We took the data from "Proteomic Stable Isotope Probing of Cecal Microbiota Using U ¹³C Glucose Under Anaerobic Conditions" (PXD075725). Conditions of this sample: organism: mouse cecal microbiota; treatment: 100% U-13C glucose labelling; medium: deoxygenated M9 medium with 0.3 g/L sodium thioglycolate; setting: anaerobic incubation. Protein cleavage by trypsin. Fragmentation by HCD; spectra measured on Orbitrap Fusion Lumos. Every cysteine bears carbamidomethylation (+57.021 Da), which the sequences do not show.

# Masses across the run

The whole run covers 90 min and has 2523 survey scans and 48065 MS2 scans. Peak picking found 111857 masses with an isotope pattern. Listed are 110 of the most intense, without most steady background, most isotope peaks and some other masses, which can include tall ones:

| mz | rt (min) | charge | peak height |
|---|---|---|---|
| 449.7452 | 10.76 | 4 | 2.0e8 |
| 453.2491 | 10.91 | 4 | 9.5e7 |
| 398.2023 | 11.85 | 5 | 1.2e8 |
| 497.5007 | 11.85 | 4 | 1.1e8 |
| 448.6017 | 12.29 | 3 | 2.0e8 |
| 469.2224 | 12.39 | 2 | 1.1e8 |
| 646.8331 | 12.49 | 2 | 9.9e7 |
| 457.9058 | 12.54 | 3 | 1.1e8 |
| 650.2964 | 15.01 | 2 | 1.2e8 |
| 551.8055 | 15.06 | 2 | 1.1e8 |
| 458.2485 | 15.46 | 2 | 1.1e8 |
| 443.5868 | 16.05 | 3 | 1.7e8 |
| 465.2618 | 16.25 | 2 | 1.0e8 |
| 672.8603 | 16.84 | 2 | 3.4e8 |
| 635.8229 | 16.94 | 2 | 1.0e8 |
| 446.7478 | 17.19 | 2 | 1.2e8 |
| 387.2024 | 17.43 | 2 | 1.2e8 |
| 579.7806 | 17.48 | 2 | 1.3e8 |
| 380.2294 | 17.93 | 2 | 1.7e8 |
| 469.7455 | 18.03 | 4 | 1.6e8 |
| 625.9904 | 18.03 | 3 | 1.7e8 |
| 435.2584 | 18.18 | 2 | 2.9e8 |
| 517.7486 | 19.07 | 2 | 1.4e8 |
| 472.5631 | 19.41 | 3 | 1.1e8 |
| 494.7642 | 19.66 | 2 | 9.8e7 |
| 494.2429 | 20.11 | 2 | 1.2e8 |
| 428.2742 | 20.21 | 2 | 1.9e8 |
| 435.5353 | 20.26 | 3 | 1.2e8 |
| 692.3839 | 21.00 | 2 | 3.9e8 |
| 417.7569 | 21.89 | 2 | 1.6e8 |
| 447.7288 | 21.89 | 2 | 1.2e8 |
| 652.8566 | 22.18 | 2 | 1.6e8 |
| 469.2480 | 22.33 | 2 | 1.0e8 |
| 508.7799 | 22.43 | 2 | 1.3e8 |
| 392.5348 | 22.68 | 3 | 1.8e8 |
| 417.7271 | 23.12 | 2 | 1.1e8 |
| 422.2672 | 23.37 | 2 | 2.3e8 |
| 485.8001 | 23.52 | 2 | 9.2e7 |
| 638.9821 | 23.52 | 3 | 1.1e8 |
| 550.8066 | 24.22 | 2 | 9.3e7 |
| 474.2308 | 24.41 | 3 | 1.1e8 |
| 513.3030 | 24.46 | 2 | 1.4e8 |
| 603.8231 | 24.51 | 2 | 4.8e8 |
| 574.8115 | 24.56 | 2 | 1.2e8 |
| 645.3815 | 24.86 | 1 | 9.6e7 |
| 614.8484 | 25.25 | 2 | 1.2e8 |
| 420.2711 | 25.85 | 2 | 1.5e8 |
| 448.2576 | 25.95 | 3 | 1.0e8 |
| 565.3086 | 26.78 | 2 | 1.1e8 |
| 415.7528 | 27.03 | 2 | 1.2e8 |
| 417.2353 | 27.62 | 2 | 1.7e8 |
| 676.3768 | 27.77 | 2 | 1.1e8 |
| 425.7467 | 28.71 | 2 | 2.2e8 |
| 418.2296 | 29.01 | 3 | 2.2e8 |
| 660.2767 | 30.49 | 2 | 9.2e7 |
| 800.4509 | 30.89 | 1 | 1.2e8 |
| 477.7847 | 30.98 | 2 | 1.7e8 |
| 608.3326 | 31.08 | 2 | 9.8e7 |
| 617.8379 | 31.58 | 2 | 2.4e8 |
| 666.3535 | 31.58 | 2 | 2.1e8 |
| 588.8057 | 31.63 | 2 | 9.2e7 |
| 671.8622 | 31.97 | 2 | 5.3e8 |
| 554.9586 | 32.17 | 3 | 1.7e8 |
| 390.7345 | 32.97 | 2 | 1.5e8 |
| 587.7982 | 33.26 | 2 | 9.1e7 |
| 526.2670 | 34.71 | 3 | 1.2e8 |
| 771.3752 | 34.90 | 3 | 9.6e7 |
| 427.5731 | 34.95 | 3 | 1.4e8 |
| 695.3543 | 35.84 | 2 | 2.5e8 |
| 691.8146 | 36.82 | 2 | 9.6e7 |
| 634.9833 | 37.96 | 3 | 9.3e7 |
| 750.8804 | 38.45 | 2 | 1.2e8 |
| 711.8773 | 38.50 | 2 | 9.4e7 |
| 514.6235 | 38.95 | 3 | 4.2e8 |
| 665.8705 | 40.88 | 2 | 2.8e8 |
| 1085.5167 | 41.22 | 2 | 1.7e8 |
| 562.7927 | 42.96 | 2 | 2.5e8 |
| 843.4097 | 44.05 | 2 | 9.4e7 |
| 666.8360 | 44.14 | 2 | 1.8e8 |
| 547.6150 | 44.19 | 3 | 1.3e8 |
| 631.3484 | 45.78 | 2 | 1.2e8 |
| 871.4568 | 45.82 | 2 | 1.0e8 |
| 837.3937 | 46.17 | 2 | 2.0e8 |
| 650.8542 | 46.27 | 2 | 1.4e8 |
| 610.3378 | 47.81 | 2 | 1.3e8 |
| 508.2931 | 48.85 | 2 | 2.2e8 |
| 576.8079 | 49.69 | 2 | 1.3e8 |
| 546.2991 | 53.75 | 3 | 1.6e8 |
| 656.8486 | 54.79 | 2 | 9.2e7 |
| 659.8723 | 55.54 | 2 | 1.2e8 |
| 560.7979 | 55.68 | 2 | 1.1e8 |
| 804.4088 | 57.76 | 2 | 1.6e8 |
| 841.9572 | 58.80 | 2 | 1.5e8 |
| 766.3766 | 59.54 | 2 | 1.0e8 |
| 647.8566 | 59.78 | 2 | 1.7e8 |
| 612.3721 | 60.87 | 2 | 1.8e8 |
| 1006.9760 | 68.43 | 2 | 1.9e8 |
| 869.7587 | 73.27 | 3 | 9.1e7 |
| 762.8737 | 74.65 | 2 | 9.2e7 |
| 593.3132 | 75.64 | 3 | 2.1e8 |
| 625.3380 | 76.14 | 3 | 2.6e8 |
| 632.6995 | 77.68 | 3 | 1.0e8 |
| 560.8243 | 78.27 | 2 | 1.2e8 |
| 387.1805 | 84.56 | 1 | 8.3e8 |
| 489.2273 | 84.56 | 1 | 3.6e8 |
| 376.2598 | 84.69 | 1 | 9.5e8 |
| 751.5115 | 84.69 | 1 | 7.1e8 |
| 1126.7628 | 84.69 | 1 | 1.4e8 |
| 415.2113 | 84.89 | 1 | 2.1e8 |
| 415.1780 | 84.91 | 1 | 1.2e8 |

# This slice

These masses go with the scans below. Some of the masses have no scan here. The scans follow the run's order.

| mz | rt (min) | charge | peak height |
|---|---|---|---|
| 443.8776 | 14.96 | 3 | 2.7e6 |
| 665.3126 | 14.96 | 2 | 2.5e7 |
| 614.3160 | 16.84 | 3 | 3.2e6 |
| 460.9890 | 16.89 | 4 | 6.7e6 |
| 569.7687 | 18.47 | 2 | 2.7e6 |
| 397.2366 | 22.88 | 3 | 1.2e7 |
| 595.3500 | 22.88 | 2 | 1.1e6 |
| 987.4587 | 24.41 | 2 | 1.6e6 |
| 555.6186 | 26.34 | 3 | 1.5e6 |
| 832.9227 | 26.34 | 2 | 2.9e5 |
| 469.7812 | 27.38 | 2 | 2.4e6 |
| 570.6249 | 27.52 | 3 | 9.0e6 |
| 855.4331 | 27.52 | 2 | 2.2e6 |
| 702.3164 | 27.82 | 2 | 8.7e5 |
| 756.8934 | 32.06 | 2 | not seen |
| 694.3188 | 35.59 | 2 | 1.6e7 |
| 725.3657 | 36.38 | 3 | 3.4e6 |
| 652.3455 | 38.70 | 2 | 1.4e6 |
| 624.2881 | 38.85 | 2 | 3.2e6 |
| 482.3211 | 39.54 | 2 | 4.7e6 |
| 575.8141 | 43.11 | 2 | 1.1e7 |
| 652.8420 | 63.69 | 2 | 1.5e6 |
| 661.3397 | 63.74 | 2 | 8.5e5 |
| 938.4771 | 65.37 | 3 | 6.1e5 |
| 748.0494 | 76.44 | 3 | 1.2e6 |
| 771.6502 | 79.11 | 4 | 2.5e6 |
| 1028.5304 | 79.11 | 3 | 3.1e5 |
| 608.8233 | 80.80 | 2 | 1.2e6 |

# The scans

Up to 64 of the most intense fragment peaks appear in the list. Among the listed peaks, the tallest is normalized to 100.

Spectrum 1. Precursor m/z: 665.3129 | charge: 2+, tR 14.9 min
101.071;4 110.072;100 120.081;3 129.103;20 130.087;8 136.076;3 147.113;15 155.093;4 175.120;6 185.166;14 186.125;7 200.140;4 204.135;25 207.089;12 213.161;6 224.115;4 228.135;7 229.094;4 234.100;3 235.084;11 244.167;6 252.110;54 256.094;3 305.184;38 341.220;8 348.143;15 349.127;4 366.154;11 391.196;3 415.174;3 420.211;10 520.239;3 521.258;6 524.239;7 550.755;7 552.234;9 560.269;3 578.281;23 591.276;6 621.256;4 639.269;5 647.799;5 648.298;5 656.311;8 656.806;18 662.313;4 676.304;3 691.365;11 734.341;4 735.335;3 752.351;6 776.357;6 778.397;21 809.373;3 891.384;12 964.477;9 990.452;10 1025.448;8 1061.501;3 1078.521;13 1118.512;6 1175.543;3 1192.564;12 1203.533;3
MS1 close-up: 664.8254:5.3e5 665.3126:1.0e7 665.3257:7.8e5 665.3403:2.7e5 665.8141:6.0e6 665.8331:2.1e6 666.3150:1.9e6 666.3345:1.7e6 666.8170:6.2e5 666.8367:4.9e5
Fragment ions: 147.11 (y1 +K), 204.14 (y2 +G), 305.18 (y3 +T), 420.21 (y4 +D), 521.26 (y5 +T), 578.28 (y6 +G), 691.37 (y7 +L), 778.40 (y8 +S), 964.48 (y9 +W), 1078.52 (y10 +N), 1192.56 (y11 +N), 252.11 (b2 +HN), 366.15 (b3 +N), 552.23 (b4 +W), 639.27 (b5 +S), 752.35 (b6 +L), 809.37 (b7 +G), 1025.45 (b9 +TD), 129.10 (y1-H2O), 130.09 (y1-NH3), 186.13 (y2-H2O), 560.27 (y6-H2O), 1061.50 (y10-NH3), 1175.54 (y11-NH3), 234.10 (b2-H2O), 235.08 (b2-NH3), 348.14 (b3-H2O), 349.13 (b3-NH3), 621.26 (b5-H2O), 734.34 (b6-H2O), 224.12 (a2), 524.24 (a4), 656.31 (prec-H2O++), 656.81 (prec-NH3++), 229.09 (int. NN), 415.17 (int. NNW), 110.07 (H immonium)
Best hit: HNNWSLGTDTGK
Posterior probability: 99%

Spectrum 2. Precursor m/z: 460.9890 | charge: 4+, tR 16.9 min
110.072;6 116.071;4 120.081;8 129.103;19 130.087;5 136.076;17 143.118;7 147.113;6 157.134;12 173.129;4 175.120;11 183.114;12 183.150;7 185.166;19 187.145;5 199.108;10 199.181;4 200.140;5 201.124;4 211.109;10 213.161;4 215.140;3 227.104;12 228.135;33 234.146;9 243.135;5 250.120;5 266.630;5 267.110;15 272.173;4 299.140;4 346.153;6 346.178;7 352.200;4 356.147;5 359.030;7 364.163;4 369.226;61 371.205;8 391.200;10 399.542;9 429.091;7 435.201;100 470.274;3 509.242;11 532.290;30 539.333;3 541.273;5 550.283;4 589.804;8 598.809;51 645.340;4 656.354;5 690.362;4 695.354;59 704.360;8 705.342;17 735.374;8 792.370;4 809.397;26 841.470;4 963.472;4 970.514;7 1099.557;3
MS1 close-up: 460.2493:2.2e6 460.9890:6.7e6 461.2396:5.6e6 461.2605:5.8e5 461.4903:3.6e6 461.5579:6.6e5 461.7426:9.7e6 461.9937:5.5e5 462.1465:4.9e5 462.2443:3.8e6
Fragment ions: 147.11 (y1 +K), 234.15 (y2 +S), 371.21 (y3 +H), 470.27 (y4 +V), 656.35 (y5 +W), 841.47 (y7 +GK), 970.51 (y8 +E), 1099.56 (y9 +E), 550.28 (y9++), 598.81 (y10++ +P), 399.54 (y10+++), 267.11 (b2 +HE), 364.16 (b3 +P), 435.20 (b4 +A), 266.63 (b5++ +P), 645.34 (b6 +I), 129.10 (y1-H2O), 130.09 (y1-NH3), 541.27 (y9-H2O++), 589.80 (y10-H2O++), 346.15 (b3-H2O), 199.11 (int. EP-CO), 227.10 (int. EP), 356.15 (int. PEE), 110.07 (H immonium)
Best hit: HEPAPIPEEGKWVHSK
Posterior probability: 99%
Likely interfering peptide: INYYPPR (2+), giving 175.12 (y1), 228.14 (b2), 272.17 (y2), 369.23 (y3), 391.20 (b3), 532.29 (y4), 695.35 (y5), 809.40 (y6)

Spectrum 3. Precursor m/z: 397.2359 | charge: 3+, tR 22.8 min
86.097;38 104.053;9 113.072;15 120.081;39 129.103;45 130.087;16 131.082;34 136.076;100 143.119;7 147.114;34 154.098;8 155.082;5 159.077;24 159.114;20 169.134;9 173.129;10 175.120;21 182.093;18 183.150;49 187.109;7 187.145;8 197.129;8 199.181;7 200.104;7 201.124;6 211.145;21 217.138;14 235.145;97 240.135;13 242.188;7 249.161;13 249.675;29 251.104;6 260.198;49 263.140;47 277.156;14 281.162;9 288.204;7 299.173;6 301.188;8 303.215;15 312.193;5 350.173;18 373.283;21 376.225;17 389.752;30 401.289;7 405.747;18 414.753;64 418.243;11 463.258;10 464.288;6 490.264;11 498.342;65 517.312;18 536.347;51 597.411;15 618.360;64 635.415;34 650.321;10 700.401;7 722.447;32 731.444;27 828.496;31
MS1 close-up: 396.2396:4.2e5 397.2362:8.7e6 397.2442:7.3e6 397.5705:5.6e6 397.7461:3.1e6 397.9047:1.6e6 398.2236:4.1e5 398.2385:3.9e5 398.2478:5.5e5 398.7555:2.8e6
Fragment ions: 147.11 (y1 +K), 303.22 (y2 +R), 418.24 (y3 +D), 517.31 (y4 +V), 618.36 (y5 +T), 731.44 (y6 +L), 828.50 (y7 +P), 414.75 (y7++), 464.29 (y8++ +V), 263.14 (b2 +VY), 129.10 (y1-H2O), 130.09 (y1-NH3), 405.75 (y7-H2O++), 235.15 (a2), 312.19 (int. PLT), 86.10 (L/I immonium), 136.08 (Y immonium)
Best hit: VYVPLTVDRK
Posterior probability: 99%

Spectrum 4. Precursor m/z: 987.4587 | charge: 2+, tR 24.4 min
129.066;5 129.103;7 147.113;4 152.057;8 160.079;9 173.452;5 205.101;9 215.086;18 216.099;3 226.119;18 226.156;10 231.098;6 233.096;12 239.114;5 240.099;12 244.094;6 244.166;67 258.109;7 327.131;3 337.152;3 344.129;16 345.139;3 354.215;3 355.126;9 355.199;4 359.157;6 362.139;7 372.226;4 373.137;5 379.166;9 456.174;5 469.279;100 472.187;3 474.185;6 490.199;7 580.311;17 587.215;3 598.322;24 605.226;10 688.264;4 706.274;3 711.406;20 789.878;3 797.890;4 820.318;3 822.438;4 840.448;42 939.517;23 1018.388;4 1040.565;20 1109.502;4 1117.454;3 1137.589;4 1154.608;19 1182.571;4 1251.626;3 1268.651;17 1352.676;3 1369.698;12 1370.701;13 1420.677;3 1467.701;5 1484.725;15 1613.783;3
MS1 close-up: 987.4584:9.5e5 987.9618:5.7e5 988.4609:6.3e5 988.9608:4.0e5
Fragment ions: 147.11 (y1 +K), 244.17 (y2 +P), 372.23 (y3 +Q), 469.28 (y4 +P), 598.32 (y5 +E), 711.41 (y6 +L), 840.45 (y7 +E), 939.52 (y8 +V), 1040.57 (y9 +T), 1154.61 (y10 +N), 1268.65 (y11 +N), 1369.70 (y12 +T), 1484.73 (y13 +D), 233.10 (b2 +MT), 362.14 (b3 +E), 490.20 (b4 +Q), 605.23 (b5 +D), 706.27 (b6 +T), 820.32 (b7 +N), 129.10 (y1-H2O), 226.16 (y2-H2O), 354.22 (y3-H2O), 355.20 (y3-NH3), 580.31 (y5-H2O), 822.44 (y7-H2O), 1137.59 (y10-NH3), 1251.63 (y11-NH3), 1352.68 (y12-NH3), 1467.70 (y13-NH3), 797.89 (y14-H2O++), 215.09 (b2-H2O), 344.13 (b3-H2O), 472.19 (b4-H2O), 587.22 (b5-H2O), 688.26 (b6-H2O), 1018.39 (b9-NH3), 1117.45 (b10-NH3), 205.10 (a2), 216.10 (int. TN), 226.12 (int. PQ), 231.10 (int. TE), 240.10 (int. EQ-H2O), 244.09 (int. QD), 258.11 (int. EQ), 327.13 (int. QDT-H2O), 345.14 (int. QDT), 355.13 (int. EQD-H2O), 359.16 (int. TEQ), 373.14 (int. EQD), 474.19 (int. TEQD), 1370.70 (y12 M+1)
Best hit: MTEQDTNNTVELEPQPK
Posterior probability: 99%

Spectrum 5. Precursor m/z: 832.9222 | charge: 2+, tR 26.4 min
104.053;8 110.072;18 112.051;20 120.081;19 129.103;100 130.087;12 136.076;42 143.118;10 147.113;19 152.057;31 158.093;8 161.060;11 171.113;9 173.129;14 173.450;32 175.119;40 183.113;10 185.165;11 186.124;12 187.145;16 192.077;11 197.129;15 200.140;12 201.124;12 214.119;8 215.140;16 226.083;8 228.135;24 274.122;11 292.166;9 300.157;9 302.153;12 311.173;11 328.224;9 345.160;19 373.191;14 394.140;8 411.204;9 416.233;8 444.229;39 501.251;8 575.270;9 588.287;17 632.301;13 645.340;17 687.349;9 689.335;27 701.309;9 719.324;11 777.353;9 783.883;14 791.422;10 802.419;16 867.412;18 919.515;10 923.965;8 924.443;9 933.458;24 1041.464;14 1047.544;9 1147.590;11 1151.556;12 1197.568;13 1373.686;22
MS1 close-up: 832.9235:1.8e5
Fragment ions: 175.12 (y1 +R), 689.34 (y7), 802.42 (y8 +L), 933.46 (y9 +M), 1147.59 (y11 +TL), 1373.69 (y13 +PE), 687.35 (y13++), 292.17 (b2 +YK), 158.09 (y1-NH3), 302.15 (int. MLG), 373.19 (int. MLGA), 104.05 (M immonium), 136.08 (Y immonium)
Best hit: YKPETLMLGATNNGR
Posterior probability: 85%

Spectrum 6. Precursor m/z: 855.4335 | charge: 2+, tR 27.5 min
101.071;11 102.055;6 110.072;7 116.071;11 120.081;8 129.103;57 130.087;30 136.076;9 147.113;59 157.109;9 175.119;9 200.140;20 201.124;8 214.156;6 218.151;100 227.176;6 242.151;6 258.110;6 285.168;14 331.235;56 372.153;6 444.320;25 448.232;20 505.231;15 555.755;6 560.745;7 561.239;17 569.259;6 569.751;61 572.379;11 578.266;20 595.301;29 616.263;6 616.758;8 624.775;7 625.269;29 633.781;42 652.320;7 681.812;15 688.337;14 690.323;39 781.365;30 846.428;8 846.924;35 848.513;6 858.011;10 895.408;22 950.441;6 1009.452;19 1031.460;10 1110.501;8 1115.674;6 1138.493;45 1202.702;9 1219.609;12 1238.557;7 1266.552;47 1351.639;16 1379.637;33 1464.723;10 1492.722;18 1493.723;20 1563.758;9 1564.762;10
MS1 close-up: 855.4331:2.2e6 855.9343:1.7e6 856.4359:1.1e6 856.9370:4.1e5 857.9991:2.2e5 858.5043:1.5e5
Fragment ions: 147.11 (y1 +K), 218.15 (y2 +A), 331.24 (y3 +L), 444.32 (y4 +L), 572.38 (y5 +Q), 285.17 (b2 +RQ), 448.23 (b3 +Y), 595.30 (b4 +F), 652.32 (b5 +G), 781.37 (b6 +E), 895.41 (b7 +N), 1009.45 (b8 +N), 505.23 (b8++), 1138.49 (b9 +E), 569.75 (b9++), 1266.55 (b10 +Q), 633.78 (b10++), 1379.64 (b11 +L), 690.32 (b11++), 1492.72 (b12 +L), 1563.76 (b13 +A), 129.10 (y1-H2O), 130.09 (y1-NH3), 200.14 (y2-H2O), 201.12 (y2-NH3), 560.75 (b9-H2O++), 561.24 (b9-NH3++), 624.78 (b10-H2O++), 625.27 (b10-NH3++), 681.81 (b11-NH3++), 1110.50 (a9), 1238.56 (a10), 1351.64 (a11), 1464.72 (a12), 846.43 (prec-H2O++), 846.92 (prec-NH3++), 214.16 (int. QL-CO), 227.18 (int. LL), 242.15 (int. QL), 258.11 (int. EQ), 372.15 (int. NEQ), 101.07 (Q immonium), 102.06 (E immonium), 120.08 (F immonium), 136.08 (Y immonium), 1493.72 (b12 M+1), 1564.76 (b13 M+1)
Best hit: RQYFGENNEQLLAK
Posterior probability: 99%

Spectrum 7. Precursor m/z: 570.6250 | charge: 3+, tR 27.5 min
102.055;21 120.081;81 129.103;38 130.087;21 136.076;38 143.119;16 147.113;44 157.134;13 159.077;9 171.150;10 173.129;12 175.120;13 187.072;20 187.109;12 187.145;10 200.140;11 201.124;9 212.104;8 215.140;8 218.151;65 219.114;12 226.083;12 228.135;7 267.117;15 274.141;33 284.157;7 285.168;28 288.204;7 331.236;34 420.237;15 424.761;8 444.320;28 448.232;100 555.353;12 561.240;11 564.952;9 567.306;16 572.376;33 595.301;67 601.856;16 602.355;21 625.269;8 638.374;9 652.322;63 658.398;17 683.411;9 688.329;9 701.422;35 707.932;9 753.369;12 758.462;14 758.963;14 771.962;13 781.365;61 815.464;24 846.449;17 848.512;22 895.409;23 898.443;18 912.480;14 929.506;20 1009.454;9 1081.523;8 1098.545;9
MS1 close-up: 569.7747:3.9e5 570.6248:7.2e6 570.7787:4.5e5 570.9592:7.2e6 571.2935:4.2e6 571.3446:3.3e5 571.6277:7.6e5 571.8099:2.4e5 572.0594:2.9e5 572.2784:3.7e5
Same neutral mass as scan 6, in a different charge state and at about the same time. The peaks in common include scan 6's b6, b7, b8, y1, y2, y3, y4 and y5.
Fragment ions: 147.11 (y1 +K), 218.15 (y2 +A), 331.24 (y3 +L), 444.32 (y4 +L), 572.38 (y5 +Q), 701.42 (y6 +E), 815.46 (y7 +N), 929.51 (y8 +N), 285.17 (b2 +RQ), 448.23 (b3 +Y), 595.30 (b4 +F), 652.32 (b5 +G), 781.37 (b6 +E), 895.41 (b7 +N), 1009.45 (b8 +N), 129.10 (y1-H2O), 130.09 (y1-NH3), 200.14 (y2-H2O), 201.12 (y2-NH3), 555.35 (y5-NH3), 683.41 (y6-H2O), 912.48 (y8-NH3), 1098.55 (y10-NH3), 561.24 (b9-NH3++), 625.27 (b10-NH3++), 420.24 (a3), 567.31 (a4), 753.37 (a6), 564.95 (prec-NH3+++), 159.08 (int. GE-CO), 187.07 (int. GE), 102.06 (E immonium), 120.08 (F immonium), 136.08 (Y immonium)
Best hit: RQYFGENNEQLLAK
Posterior probability: 99%

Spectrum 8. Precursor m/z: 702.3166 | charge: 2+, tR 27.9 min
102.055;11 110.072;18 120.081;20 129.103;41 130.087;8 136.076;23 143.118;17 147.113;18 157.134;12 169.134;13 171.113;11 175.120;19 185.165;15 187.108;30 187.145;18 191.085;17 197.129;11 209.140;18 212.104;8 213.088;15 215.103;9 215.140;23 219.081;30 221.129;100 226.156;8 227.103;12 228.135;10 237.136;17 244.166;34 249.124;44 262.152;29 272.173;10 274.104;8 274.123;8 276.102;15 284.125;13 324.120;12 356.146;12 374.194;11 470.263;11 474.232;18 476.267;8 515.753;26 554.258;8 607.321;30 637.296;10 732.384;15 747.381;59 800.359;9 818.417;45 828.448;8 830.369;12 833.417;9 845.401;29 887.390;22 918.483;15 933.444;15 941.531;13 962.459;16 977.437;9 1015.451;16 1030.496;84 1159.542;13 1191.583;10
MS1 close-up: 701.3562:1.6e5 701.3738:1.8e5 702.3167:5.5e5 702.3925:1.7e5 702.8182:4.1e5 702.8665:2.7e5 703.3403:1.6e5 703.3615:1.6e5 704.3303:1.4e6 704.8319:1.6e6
Fragment ions: 175.12 (y1 +R), 262.15 (y2 +S), 474.23 (y4 +PD), 637.30 (y5 +Y), 800.36 (y6 +Y), 887.39 (y7 +S), 1015.45 (y8 +Q), 219.08 (b2 +M[Oxidation]A), 276.10 (b3 +G), 212.10 (b3-CH4SO), 191.09 (a2), 136.08 (Y immonium)
Best hit: M[Oxidation]AGLQSYYPDSR
Posterior probability: 99%

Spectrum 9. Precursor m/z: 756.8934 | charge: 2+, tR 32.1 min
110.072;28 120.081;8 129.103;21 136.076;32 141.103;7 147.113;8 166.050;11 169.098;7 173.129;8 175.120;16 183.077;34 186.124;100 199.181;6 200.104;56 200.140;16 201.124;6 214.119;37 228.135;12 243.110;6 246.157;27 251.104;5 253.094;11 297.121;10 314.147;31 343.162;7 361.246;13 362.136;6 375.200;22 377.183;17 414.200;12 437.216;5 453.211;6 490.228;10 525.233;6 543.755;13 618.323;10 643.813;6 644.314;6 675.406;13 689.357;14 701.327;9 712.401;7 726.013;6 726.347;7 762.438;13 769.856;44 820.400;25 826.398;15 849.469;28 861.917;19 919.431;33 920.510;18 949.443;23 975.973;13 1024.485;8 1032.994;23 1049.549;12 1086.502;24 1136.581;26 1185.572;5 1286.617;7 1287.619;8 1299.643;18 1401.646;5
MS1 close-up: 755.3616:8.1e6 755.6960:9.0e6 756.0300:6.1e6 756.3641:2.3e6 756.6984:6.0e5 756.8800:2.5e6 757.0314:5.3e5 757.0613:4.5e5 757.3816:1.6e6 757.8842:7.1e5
Fragment ions: nothing assigned
Best hit: unassigned
Some peaks fit a peptide that may have been co-isolated: AQNLDAIHDTVHEMAKDEAR (3+), giving 175.12 (y1), 200.10 (b2), 246.16 (y2), 314.15 (b3), 375.20 (y3), 490.23 (y4), 618.32 (y5), 689.36 (y6), 820.40 (y7), 949.44 (y8), 1086.50 (y9), 1185.57 (y10), 1286.62 (y11), 1401.65 (y12)

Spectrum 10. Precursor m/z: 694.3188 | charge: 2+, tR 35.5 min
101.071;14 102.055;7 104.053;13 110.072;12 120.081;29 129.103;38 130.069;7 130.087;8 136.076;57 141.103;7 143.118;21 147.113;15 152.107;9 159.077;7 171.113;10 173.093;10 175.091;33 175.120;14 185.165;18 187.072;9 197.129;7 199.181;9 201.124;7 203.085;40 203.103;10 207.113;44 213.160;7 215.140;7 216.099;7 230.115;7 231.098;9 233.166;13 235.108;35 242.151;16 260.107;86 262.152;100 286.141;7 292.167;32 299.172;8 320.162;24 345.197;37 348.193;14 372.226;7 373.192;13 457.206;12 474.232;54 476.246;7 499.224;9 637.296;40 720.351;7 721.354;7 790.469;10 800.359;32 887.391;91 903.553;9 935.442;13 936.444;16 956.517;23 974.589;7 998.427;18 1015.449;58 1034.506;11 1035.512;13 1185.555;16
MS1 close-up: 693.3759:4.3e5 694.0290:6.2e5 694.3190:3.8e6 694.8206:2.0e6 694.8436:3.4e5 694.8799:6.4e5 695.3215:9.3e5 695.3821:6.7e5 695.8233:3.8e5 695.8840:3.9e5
Compared with scan 8, this peptide measures about 16.00 Da lighter. The peaks in common include scan 8's y1, y2, y4, y5, y6, y7 and y8. Moved by the same mass: that scan's b2 to 203.09, b3 to 260.11.
Fragment ions: 175.12 (y1 +R), 262.15 (y2 +S), 474.23 (y4 +PD), 637.30 (y5 +Y), 800.36 (y6 +Y), 887.39 (y7 +S), 1015.45 (y8 +Q), 1185.56 (y10 +GL), 203.09 (b2 +MA), 260.11 (b3 +G), 373.19 (b4 +L), 457.21 (y4-NH3), 998.43 (y8-NH3), 499.22 (y8-H2O++), 175.09 (a2), 345.20 (a4), 143.12 (int. GL-CO), 171.11 (int. GL), 216.10 (int. QS), 242.15 (int. LQ), 299.17 (int. GLQ), 101.07 (Q immonium), 104.05 (M immonium), 136.08 (Y immonium)
Best hit: MAGLQSYYPDSR
Posterior probability: 99%

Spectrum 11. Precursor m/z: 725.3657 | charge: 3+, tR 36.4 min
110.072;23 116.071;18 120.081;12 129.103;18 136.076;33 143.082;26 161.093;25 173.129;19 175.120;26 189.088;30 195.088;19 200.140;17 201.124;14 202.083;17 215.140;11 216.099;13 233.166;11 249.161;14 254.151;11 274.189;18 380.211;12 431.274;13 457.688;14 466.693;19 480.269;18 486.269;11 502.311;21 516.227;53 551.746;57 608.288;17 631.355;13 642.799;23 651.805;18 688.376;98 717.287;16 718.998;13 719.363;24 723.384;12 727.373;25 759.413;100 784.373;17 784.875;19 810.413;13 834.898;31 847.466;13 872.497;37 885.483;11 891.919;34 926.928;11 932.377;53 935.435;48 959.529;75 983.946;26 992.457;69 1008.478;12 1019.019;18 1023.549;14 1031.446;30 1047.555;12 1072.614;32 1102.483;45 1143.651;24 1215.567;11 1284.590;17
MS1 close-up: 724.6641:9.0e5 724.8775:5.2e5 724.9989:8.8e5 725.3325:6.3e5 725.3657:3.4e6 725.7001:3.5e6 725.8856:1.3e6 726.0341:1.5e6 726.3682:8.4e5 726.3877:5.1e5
Fragment ions: 175.12 (y1 +R), 431.27 (y4 +GAK), 502.31 (y5 +A), 631.36 (y6 +E), 688.38 (y7 +G), 759.41 (y8 +A), 380.21 (y8++), 872.50 (y9 +L), 959.53 (y10 +S), 480.27 (y10++), 1072.61 (y11 +L), 1143.65 (y12 +A), 1019.02 (y20++), 195.09 (b2 +HG), 717.29 (b6), 932.38 (b8 +SQ), 466.69 (b8++), 1031.45 (b9 +V), 516.23 (b9++), 1102.48 (b10 +A), 551.75 (b10++), 1215.57 (b11 +L), 608.29 (b11++), 651.81 (b12++ +S), 457.69 (b8-H2O++), 1284.59 (b12-H2O), 642.80 (b12-H2O++), 891.92 (b18-H2O++), 719.36 (prec-H2O+++), 173.13 (int. LS-CO), 200.14 (int. AK), 201.12 (int. LS), 216.10 (int. SQ), 110.07 (H immonium), 136.08 (Y immonium)
Best hit: HGTYEESQVALSLAGEAGAKR
Posterior probability: 99%

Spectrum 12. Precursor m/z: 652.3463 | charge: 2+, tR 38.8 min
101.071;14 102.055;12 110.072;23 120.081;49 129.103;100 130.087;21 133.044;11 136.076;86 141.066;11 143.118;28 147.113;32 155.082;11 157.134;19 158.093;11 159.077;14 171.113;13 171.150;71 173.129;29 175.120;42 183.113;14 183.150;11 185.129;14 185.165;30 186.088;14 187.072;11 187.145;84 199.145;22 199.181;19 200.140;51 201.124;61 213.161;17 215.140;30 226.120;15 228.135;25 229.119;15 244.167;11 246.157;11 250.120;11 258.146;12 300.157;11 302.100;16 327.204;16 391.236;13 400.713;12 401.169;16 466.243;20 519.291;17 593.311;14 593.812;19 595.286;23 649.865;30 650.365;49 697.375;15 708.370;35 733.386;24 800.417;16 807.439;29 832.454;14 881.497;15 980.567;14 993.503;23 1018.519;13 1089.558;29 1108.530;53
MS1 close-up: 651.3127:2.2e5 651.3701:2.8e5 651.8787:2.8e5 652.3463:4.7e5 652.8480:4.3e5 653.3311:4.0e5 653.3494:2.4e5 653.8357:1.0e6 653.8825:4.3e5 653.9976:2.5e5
Fragment ions: 175.12 (y1 +R), 519.29 (y5), 733.39 (y7 +VD), 832.45 (y8 +V), 1018.52 (y10 +DA), 1089.56 (y11 +A), 215.14 (b2 +TI), 158.09 (y1-NH3), 593.31 (y12-NH3++), 187.15 (a2), 593.81 (y12-NH3++ M+1)
Best hit: TIADAVVDSGISR
Posterior probability: 99%

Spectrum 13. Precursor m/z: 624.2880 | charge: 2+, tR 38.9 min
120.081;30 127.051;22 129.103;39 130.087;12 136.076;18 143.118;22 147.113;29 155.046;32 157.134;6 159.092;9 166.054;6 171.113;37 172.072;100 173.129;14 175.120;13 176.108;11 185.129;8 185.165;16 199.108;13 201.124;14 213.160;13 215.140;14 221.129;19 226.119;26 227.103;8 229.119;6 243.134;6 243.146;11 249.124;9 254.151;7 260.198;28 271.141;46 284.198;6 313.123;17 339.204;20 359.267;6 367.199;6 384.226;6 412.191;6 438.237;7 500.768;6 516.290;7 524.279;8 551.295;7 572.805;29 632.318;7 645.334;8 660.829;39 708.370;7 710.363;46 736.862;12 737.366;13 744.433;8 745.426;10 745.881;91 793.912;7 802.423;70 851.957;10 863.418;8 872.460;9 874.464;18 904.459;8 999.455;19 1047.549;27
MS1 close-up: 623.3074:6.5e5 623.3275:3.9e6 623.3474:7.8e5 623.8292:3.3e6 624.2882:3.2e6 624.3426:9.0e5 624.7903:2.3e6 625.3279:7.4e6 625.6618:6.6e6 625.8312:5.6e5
Fragment ions: 175.12 (y1 +R), 551.30 (y4 +NVY), 999.46 (y8), 249.12 (b2 +FT), 221.13 (a2), 120.08 (F immonium), 136.08 (Y immonium)
Best hit: FTGDEFNVYR
Posterior probability: 30%

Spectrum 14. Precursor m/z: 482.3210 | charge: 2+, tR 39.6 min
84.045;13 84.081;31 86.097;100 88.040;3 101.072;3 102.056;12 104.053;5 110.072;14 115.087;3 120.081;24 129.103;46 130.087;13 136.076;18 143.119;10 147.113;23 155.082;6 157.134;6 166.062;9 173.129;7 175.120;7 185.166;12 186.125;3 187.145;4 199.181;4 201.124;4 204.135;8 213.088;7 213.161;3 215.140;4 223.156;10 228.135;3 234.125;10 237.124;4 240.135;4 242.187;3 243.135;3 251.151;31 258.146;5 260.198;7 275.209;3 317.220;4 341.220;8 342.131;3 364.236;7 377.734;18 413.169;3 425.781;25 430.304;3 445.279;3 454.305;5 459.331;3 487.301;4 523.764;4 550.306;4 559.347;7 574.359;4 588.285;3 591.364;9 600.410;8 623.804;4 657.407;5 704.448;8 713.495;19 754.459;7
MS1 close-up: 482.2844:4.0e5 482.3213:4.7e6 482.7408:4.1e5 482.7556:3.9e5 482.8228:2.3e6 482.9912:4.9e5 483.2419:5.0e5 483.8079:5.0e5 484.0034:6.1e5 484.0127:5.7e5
Fragment ions: 147.11 (y1 +K), 260.20 (y2 +I), 600.41 (y5 +LNI), 713.50 (y6 +I), 425.78 (y7++ +H), 251.15 (b2 +LH), 364.24 (b3 +I), 591.36 (b5 +LN), 704.45 (b6 +I), 129.10 (y1-H2O), 130.09 (y1-NH3), 242.19 (y2-H2O), 223.16 (a2), 228.14 (int. LN), 341.22 (int. ILN), 454.31 (int. ILNI), 84.08 (K-NH3 immonium), 86.10 (L/I immonium), 110.07 (H immonium)
Best hit: LHILNIIK
Posterior probability: 85%

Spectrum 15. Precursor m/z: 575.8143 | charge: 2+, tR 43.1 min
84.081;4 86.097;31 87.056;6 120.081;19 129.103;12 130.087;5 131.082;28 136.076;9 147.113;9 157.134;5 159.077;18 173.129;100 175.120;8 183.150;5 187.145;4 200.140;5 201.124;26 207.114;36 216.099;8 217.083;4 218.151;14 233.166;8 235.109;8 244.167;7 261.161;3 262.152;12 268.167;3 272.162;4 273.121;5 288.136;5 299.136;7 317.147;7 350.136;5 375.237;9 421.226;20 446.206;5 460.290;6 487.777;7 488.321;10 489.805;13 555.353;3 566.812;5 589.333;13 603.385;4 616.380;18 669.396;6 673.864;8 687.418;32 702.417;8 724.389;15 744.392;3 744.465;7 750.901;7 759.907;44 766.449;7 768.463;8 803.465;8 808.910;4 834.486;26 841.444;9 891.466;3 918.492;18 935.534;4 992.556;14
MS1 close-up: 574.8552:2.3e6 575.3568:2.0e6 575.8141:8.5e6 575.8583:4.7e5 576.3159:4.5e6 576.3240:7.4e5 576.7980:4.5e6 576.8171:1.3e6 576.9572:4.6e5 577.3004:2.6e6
Fragment ions: 175.12 (y1 +R), 262.15 (y2 +S), 375.24 (y3 +I), 488.32 (y4 +L), 616.38 (y5 +Q), 687.42 (y6 +A), 834.49 (y7 +F), 935.53 (y8 +T), 992.56 (y9 +G), 159.08 (b2 +SA), 216.10 (b3 +G), 317.15 (b4 +T), 487.78 (y9-H2O++), 299.14 (b4-H2O), 446.21 (b5-H2O), 131.08 (a2), 566.81 (prec-H2O++), 86.10 (L/I immonium), 120.08 (F immonium)
Best hit: SAGTFAQLISR
Posterior probability: 99%
Likely interfering peptide: SFDTLEATIR (2+), giving 235.11 (b2), 350.14 (b3), 460.29 (y4), 589.33 (y5), 702.42 (y6), 803.47 (y7), 918.49 (y8)

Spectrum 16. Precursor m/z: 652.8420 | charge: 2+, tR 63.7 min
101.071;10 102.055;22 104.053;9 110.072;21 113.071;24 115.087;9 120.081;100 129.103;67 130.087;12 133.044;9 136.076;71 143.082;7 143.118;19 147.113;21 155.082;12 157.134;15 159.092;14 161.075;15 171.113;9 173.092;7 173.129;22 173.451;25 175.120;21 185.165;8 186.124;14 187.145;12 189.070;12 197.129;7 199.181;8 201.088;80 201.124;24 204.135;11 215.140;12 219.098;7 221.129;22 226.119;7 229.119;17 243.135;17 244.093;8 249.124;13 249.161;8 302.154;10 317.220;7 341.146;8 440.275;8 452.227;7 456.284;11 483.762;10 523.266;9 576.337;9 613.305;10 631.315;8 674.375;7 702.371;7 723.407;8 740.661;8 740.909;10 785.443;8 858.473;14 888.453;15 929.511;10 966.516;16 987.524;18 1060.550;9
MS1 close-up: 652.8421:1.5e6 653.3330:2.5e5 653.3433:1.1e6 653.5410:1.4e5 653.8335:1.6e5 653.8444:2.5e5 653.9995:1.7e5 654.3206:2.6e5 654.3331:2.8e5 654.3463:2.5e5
Fragment ions: 219.10 (y2 +EA), 674.38 (y6), 189.07 (b2 +GM), 302.15 (b3 +L), 631.32 (b6 +ETV), 888.45 (b8 +KE), 987.52 (b9 +V), 201.09 (y2-H2O), 613.31 (b6-H2O), 161.08 (a2), 102.06 (E immonium), 104.05 (M immonium)
Best hit: GMLETVKEVVEA
Posterior probability: 99%

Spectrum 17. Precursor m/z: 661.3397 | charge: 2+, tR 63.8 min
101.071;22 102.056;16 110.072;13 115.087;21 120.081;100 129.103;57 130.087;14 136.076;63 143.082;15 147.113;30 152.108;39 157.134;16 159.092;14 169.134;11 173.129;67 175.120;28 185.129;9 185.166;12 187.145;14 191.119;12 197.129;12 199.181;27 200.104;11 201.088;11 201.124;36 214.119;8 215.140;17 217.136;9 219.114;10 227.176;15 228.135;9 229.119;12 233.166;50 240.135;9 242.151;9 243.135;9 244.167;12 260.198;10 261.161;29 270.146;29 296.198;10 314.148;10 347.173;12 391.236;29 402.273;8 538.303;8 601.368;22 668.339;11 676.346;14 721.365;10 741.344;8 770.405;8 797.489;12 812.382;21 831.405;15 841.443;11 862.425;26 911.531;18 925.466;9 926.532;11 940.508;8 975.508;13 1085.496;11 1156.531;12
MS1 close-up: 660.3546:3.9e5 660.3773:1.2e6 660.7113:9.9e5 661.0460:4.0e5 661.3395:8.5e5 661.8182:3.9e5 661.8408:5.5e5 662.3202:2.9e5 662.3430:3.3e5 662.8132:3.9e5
Fragment ions: 175.12 (y1 +R), 676.35 (y5), 862.43 (y6 +W), 975.51 (y7 +L), 219.11 (b2 +FA), 347.17 (b3 +Q), 191.12 (a2), 101.07 (Q immonium), 102.06 (E immonium), 120.08 (F immonium), 159.09 (W immonium)
Best hit: FAQLWQIEMR
Posterior probability: 99%
Likely interfering peptide: SSLLNAQLACIANWHER (3+), giving 741.34 (y5), 812.38 (y6), 925.47 (y7), 1085.50 (y8), 1156.53 (y9)

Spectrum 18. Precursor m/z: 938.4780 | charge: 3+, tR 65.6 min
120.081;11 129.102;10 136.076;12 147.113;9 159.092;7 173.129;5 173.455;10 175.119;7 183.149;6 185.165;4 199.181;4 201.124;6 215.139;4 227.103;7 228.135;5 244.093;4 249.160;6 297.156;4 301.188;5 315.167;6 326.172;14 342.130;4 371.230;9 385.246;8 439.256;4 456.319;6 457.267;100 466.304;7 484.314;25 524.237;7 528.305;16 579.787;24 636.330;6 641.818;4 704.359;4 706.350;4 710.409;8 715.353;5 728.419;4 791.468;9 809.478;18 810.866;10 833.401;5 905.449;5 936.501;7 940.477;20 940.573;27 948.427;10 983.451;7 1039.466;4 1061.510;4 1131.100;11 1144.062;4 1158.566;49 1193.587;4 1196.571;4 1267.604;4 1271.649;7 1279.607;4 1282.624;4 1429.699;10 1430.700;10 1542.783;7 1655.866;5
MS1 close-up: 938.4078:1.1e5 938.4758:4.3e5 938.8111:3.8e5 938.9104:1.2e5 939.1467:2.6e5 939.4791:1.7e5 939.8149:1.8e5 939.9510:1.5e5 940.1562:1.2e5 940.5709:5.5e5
Fragment ions: 147.11 (y1 +K), 704.36 (y6), 833.40 (y7 +E), 948.43 (y8 +D), 1061.51 (y9 +L), 1158.57 (y10 +P), 579.79 (y10++), 1271.65 (y11 +L), 636.33 (y11++), 1144.06 (y20++), 1193.59 (y21++ +V), 315.17 (b3 +VNT), 1282.62 (b12), 641.82 (b12++), 1429.70 (b13 +F), 715.35 (b13++), 1542.78 (b14 +I), 1655.87 (b15 +L), 129.10 (y1-H2O), 297.16 (b3-H2O), 706.35 (b13-H2O++), 326.17 (int. PLD), 439.26 (int. LPLD), 120.08 (F immonium), 1430.70 (b13 M+1)
Best hit: VNTIVVSTSHDEFILPLDETEQAQK
Posterior probability: 98%

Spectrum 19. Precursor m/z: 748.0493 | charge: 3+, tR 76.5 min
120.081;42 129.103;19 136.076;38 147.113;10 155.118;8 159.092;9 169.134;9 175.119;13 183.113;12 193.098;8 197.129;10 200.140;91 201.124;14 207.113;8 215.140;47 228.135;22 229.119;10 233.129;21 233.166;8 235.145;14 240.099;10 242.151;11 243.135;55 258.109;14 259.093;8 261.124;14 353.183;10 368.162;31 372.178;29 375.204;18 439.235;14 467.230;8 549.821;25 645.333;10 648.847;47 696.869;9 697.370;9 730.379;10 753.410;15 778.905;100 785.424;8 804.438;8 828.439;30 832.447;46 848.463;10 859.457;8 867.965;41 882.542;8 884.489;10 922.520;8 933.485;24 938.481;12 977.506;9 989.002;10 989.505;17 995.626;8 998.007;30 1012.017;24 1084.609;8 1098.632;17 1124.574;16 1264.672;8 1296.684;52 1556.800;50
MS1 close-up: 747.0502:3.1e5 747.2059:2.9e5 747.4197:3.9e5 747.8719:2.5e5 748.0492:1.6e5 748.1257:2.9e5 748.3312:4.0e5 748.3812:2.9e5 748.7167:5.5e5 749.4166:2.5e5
Fragment ions: nothing assigned
Best hit: unidentified

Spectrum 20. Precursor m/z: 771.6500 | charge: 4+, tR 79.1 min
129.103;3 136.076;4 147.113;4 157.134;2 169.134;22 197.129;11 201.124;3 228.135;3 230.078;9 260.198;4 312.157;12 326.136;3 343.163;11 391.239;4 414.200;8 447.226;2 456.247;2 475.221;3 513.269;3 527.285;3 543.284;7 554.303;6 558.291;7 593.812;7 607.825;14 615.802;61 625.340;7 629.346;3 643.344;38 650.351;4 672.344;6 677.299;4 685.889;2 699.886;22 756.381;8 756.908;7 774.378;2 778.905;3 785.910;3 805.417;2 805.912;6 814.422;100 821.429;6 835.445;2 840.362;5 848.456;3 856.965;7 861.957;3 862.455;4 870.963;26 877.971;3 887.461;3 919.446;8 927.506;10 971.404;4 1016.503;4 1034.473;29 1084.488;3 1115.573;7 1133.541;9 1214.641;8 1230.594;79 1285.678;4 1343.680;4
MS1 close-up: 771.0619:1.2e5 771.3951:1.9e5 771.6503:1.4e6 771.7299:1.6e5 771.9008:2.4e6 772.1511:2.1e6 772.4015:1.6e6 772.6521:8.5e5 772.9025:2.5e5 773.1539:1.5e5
Fragment ions: 147.11 (y1 +K), 260.20 (y2 +L), 391.24 (y3 +M), 554.30 (y4 +Y), 625.34 (y5 +A), 756.38 (y6 +M), 919.45 (y7 +Y), 1034.47 (y8 +D), 1133.54 (y9 +V), 1230.59 (y10 +P), 615.80 (y10++), 1343.68 (y11 +L), 672.34 (y11++), 774.38 (b7), 887.46 (b8 +I), 1016.50 (b9 +E), 1115.57 (b10 +V), 558.29 (b10++), 1214.64 (b11 +V), 607.83 (b11++), 1285.68 (b12 +A), 643.34 (b12++), 699.89 (b13++ +I), 756.91 (b14++ +N), 814.42 (b15++ +D), 543.28 (b15+++), 870.96 (b16++ +L), 927.51 (b17++ +L), 129.10 (y1-H2O), 805.42 (b15-H2O++), 805.91 (b15-NH3++), 861.96 (b16-H2O++), 862.46 (b16-NH3++), 169.13 (int. PV-CO), 197.13 (int. PV), 228.14 (int. IN), 230.08 (int. ND), 312.16 (int. PVD), 343.16 (int. IND), 414.20 (int. AIND), 456.25 (int. INDL), 475.22 (int. PVDY), 677.30 (int. PVDYMA), 136.08 (Y immonium)
Best hit: ASTKRDDIEVVAINDLLPVDYMAYMLK
Posterior probability: 99%

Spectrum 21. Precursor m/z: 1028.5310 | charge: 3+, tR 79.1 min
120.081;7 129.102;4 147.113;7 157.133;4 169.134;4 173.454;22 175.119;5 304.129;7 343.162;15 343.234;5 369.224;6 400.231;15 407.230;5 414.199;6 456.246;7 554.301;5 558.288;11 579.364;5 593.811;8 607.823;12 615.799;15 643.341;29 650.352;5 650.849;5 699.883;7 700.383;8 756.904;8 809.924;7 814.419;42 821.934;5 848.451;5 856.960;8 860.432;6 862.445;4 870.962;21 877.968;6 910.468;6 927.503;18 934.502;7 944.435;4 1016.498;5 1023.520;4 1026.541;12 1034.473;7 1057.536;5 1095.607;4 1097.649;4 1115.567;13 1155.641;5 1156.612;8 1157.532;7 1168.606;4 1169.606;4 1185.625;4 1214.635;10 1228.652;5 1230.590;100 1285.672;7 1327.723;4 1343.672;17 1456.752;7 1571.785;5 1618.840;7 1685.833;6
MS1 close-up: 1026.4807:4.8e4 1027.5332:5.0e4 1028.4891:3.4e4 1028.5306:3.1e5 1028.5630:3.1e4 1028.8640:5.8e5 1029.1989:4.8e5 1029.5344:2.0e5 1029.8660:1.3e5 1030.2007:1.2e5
The same neutral mass as scan 20, in a different charge state and at about the same time. The peaks in common include that scan's b16++, b17++, y1, y4, y8, y10, y10++ and y11.
Fragment ions: 147.11 (y1 +K), 554.30 (y4 +YML), 1034.47 (y8), 1230.59 (y10 +PV), 615.80 (y10++), 1343.67 (y11 +L), 1456.75 (y12 +L), 1571.79 (y13 +D), 1685.83 (y14 +N), 1016.50 (b9), 1115.57 (b10 +V), 558.29 (b10++), 1214.64 (b11 +V), 607.82 (b11++), 1285.67 (b12 +A), 643.34 (b12++), 699.88 (b13++ +I), 756.90 (b14++ +N), 814.42 (b15++ +D), 870.96 (b16++ +L), 927.50 (b17++ +L), 129.10 (y1-H2O), 862.45 (b16-NH3++), 343.16 (int. IND), 400.23 (int. KRD), 414.20 (int. AIND), 456.25 (int. INDL), 700.38 (b13++ M+1)
Best hit: ASTKRDDIEVVAINDLLPVDYMAYMLK
Posterior probability: 90%

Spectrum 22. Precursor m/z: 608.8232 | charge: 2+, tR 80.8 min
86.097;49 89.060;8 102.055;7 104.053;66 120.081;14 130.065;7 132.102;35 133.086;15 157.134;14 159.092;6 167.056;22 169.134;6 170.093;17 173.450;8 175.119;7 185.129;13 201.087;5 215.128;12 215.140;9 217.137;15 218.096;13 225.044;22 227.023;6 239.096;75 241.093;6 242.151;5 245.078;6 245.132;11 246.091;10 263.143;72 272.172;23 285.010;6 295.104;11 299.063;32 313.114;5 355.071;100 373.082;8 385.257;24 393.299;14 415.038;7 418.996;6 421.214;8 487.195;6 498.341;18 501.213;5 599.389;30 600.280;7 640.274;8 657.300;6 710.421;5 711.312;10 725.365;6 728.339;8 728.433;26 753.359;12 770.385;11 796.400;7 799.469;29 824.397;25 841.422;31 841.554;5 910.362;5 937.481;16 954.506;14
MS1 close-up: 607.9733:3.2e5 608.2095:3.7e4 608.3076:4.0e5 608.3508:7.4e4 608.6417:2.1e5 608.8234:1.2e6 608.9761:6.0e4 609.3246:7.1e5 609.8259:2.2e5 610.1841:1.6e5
Fragment ions: 132.10 (y1 +L), 263.14 (y2 +M), 185.13 (b2 +LA), 242.15 (b3 +G), 770.39 (b7), 841.42 (b8 +A), 954.51 (b9 +L), 245.13 (y2-H2O), 753.36 (b7-NH3), 824.40 (b8-NH3), 937.48 (b9-NH3), 157.13 (a2), 487.20 (int. DNWA), 86.10 (L/I immonium), 104.05 (M immonium), 159.09 (W immonium)
Best hit: LAGIDNWALML
Posterior probability: 99%

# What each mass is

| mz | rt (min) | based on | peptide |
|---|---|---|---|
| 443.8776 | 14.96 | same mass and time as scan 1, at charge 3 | HNNWSLGTDTGK |
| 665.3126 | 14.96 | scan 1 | HNNWSLGTDTGK |
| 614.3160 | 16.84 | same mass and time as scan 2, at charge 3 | HEPAPIPEEGKWVHSK |
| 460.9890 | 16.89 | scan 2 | HEPAPIPEEGKWVHSK |
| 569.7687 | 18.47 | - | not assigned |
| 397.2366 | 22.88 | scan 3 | VYVPLTVDRK |
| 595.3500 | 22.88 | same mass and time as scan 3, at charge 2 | VYVPLTVDRK |
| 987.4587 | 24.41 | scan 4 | MTEQDTNNTVELEPQPK |
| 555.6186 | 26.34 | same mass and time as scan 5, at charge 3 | YKPETLMLGATNNGR |
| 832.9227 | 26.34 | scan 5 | YKPETLMLGATNNGR |
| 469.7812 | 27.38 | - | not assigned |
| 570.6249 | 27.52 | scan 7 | RQYFGENNEQLLAK |
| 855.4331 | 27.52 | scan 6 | RQYFGENNEQLLAK |
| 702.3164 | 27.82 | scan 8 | M[Oxidation]AGLQSYYPDSR |
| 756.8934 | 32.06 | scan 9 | not assigned |
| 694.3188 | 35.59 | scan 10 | MAGLQSYYPDSR |
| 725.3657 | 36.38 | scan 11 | HGTYEESQVALSLAGEAGAKR |
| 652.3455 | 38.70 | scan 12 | TIADAVVDSGISR |
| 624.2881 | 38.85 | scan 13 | FTGDEFNVYR (only a guess) |
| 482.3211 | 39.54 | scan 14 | LHILNIIK |
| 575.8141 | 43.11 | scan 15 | SAGTFAQLISR |
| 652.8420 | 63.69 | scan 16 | GMLETVKEVVEA |
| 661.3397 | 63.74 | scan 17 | FAQLWQIEMR |
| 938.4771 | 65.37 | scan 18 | VNTIVVSTSHDEFILPLDETEQAQK |
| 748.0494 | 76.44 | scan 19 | not assigned |
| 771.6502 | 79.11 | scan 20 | ASTKRDDIEVVAINDLLPVDYMAYMLK |
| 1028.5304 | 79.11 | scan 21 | ASTKRDDIEVVAINDLLPVDYMAYMLK |
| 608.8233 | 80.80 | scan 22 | LAGIDNWALML |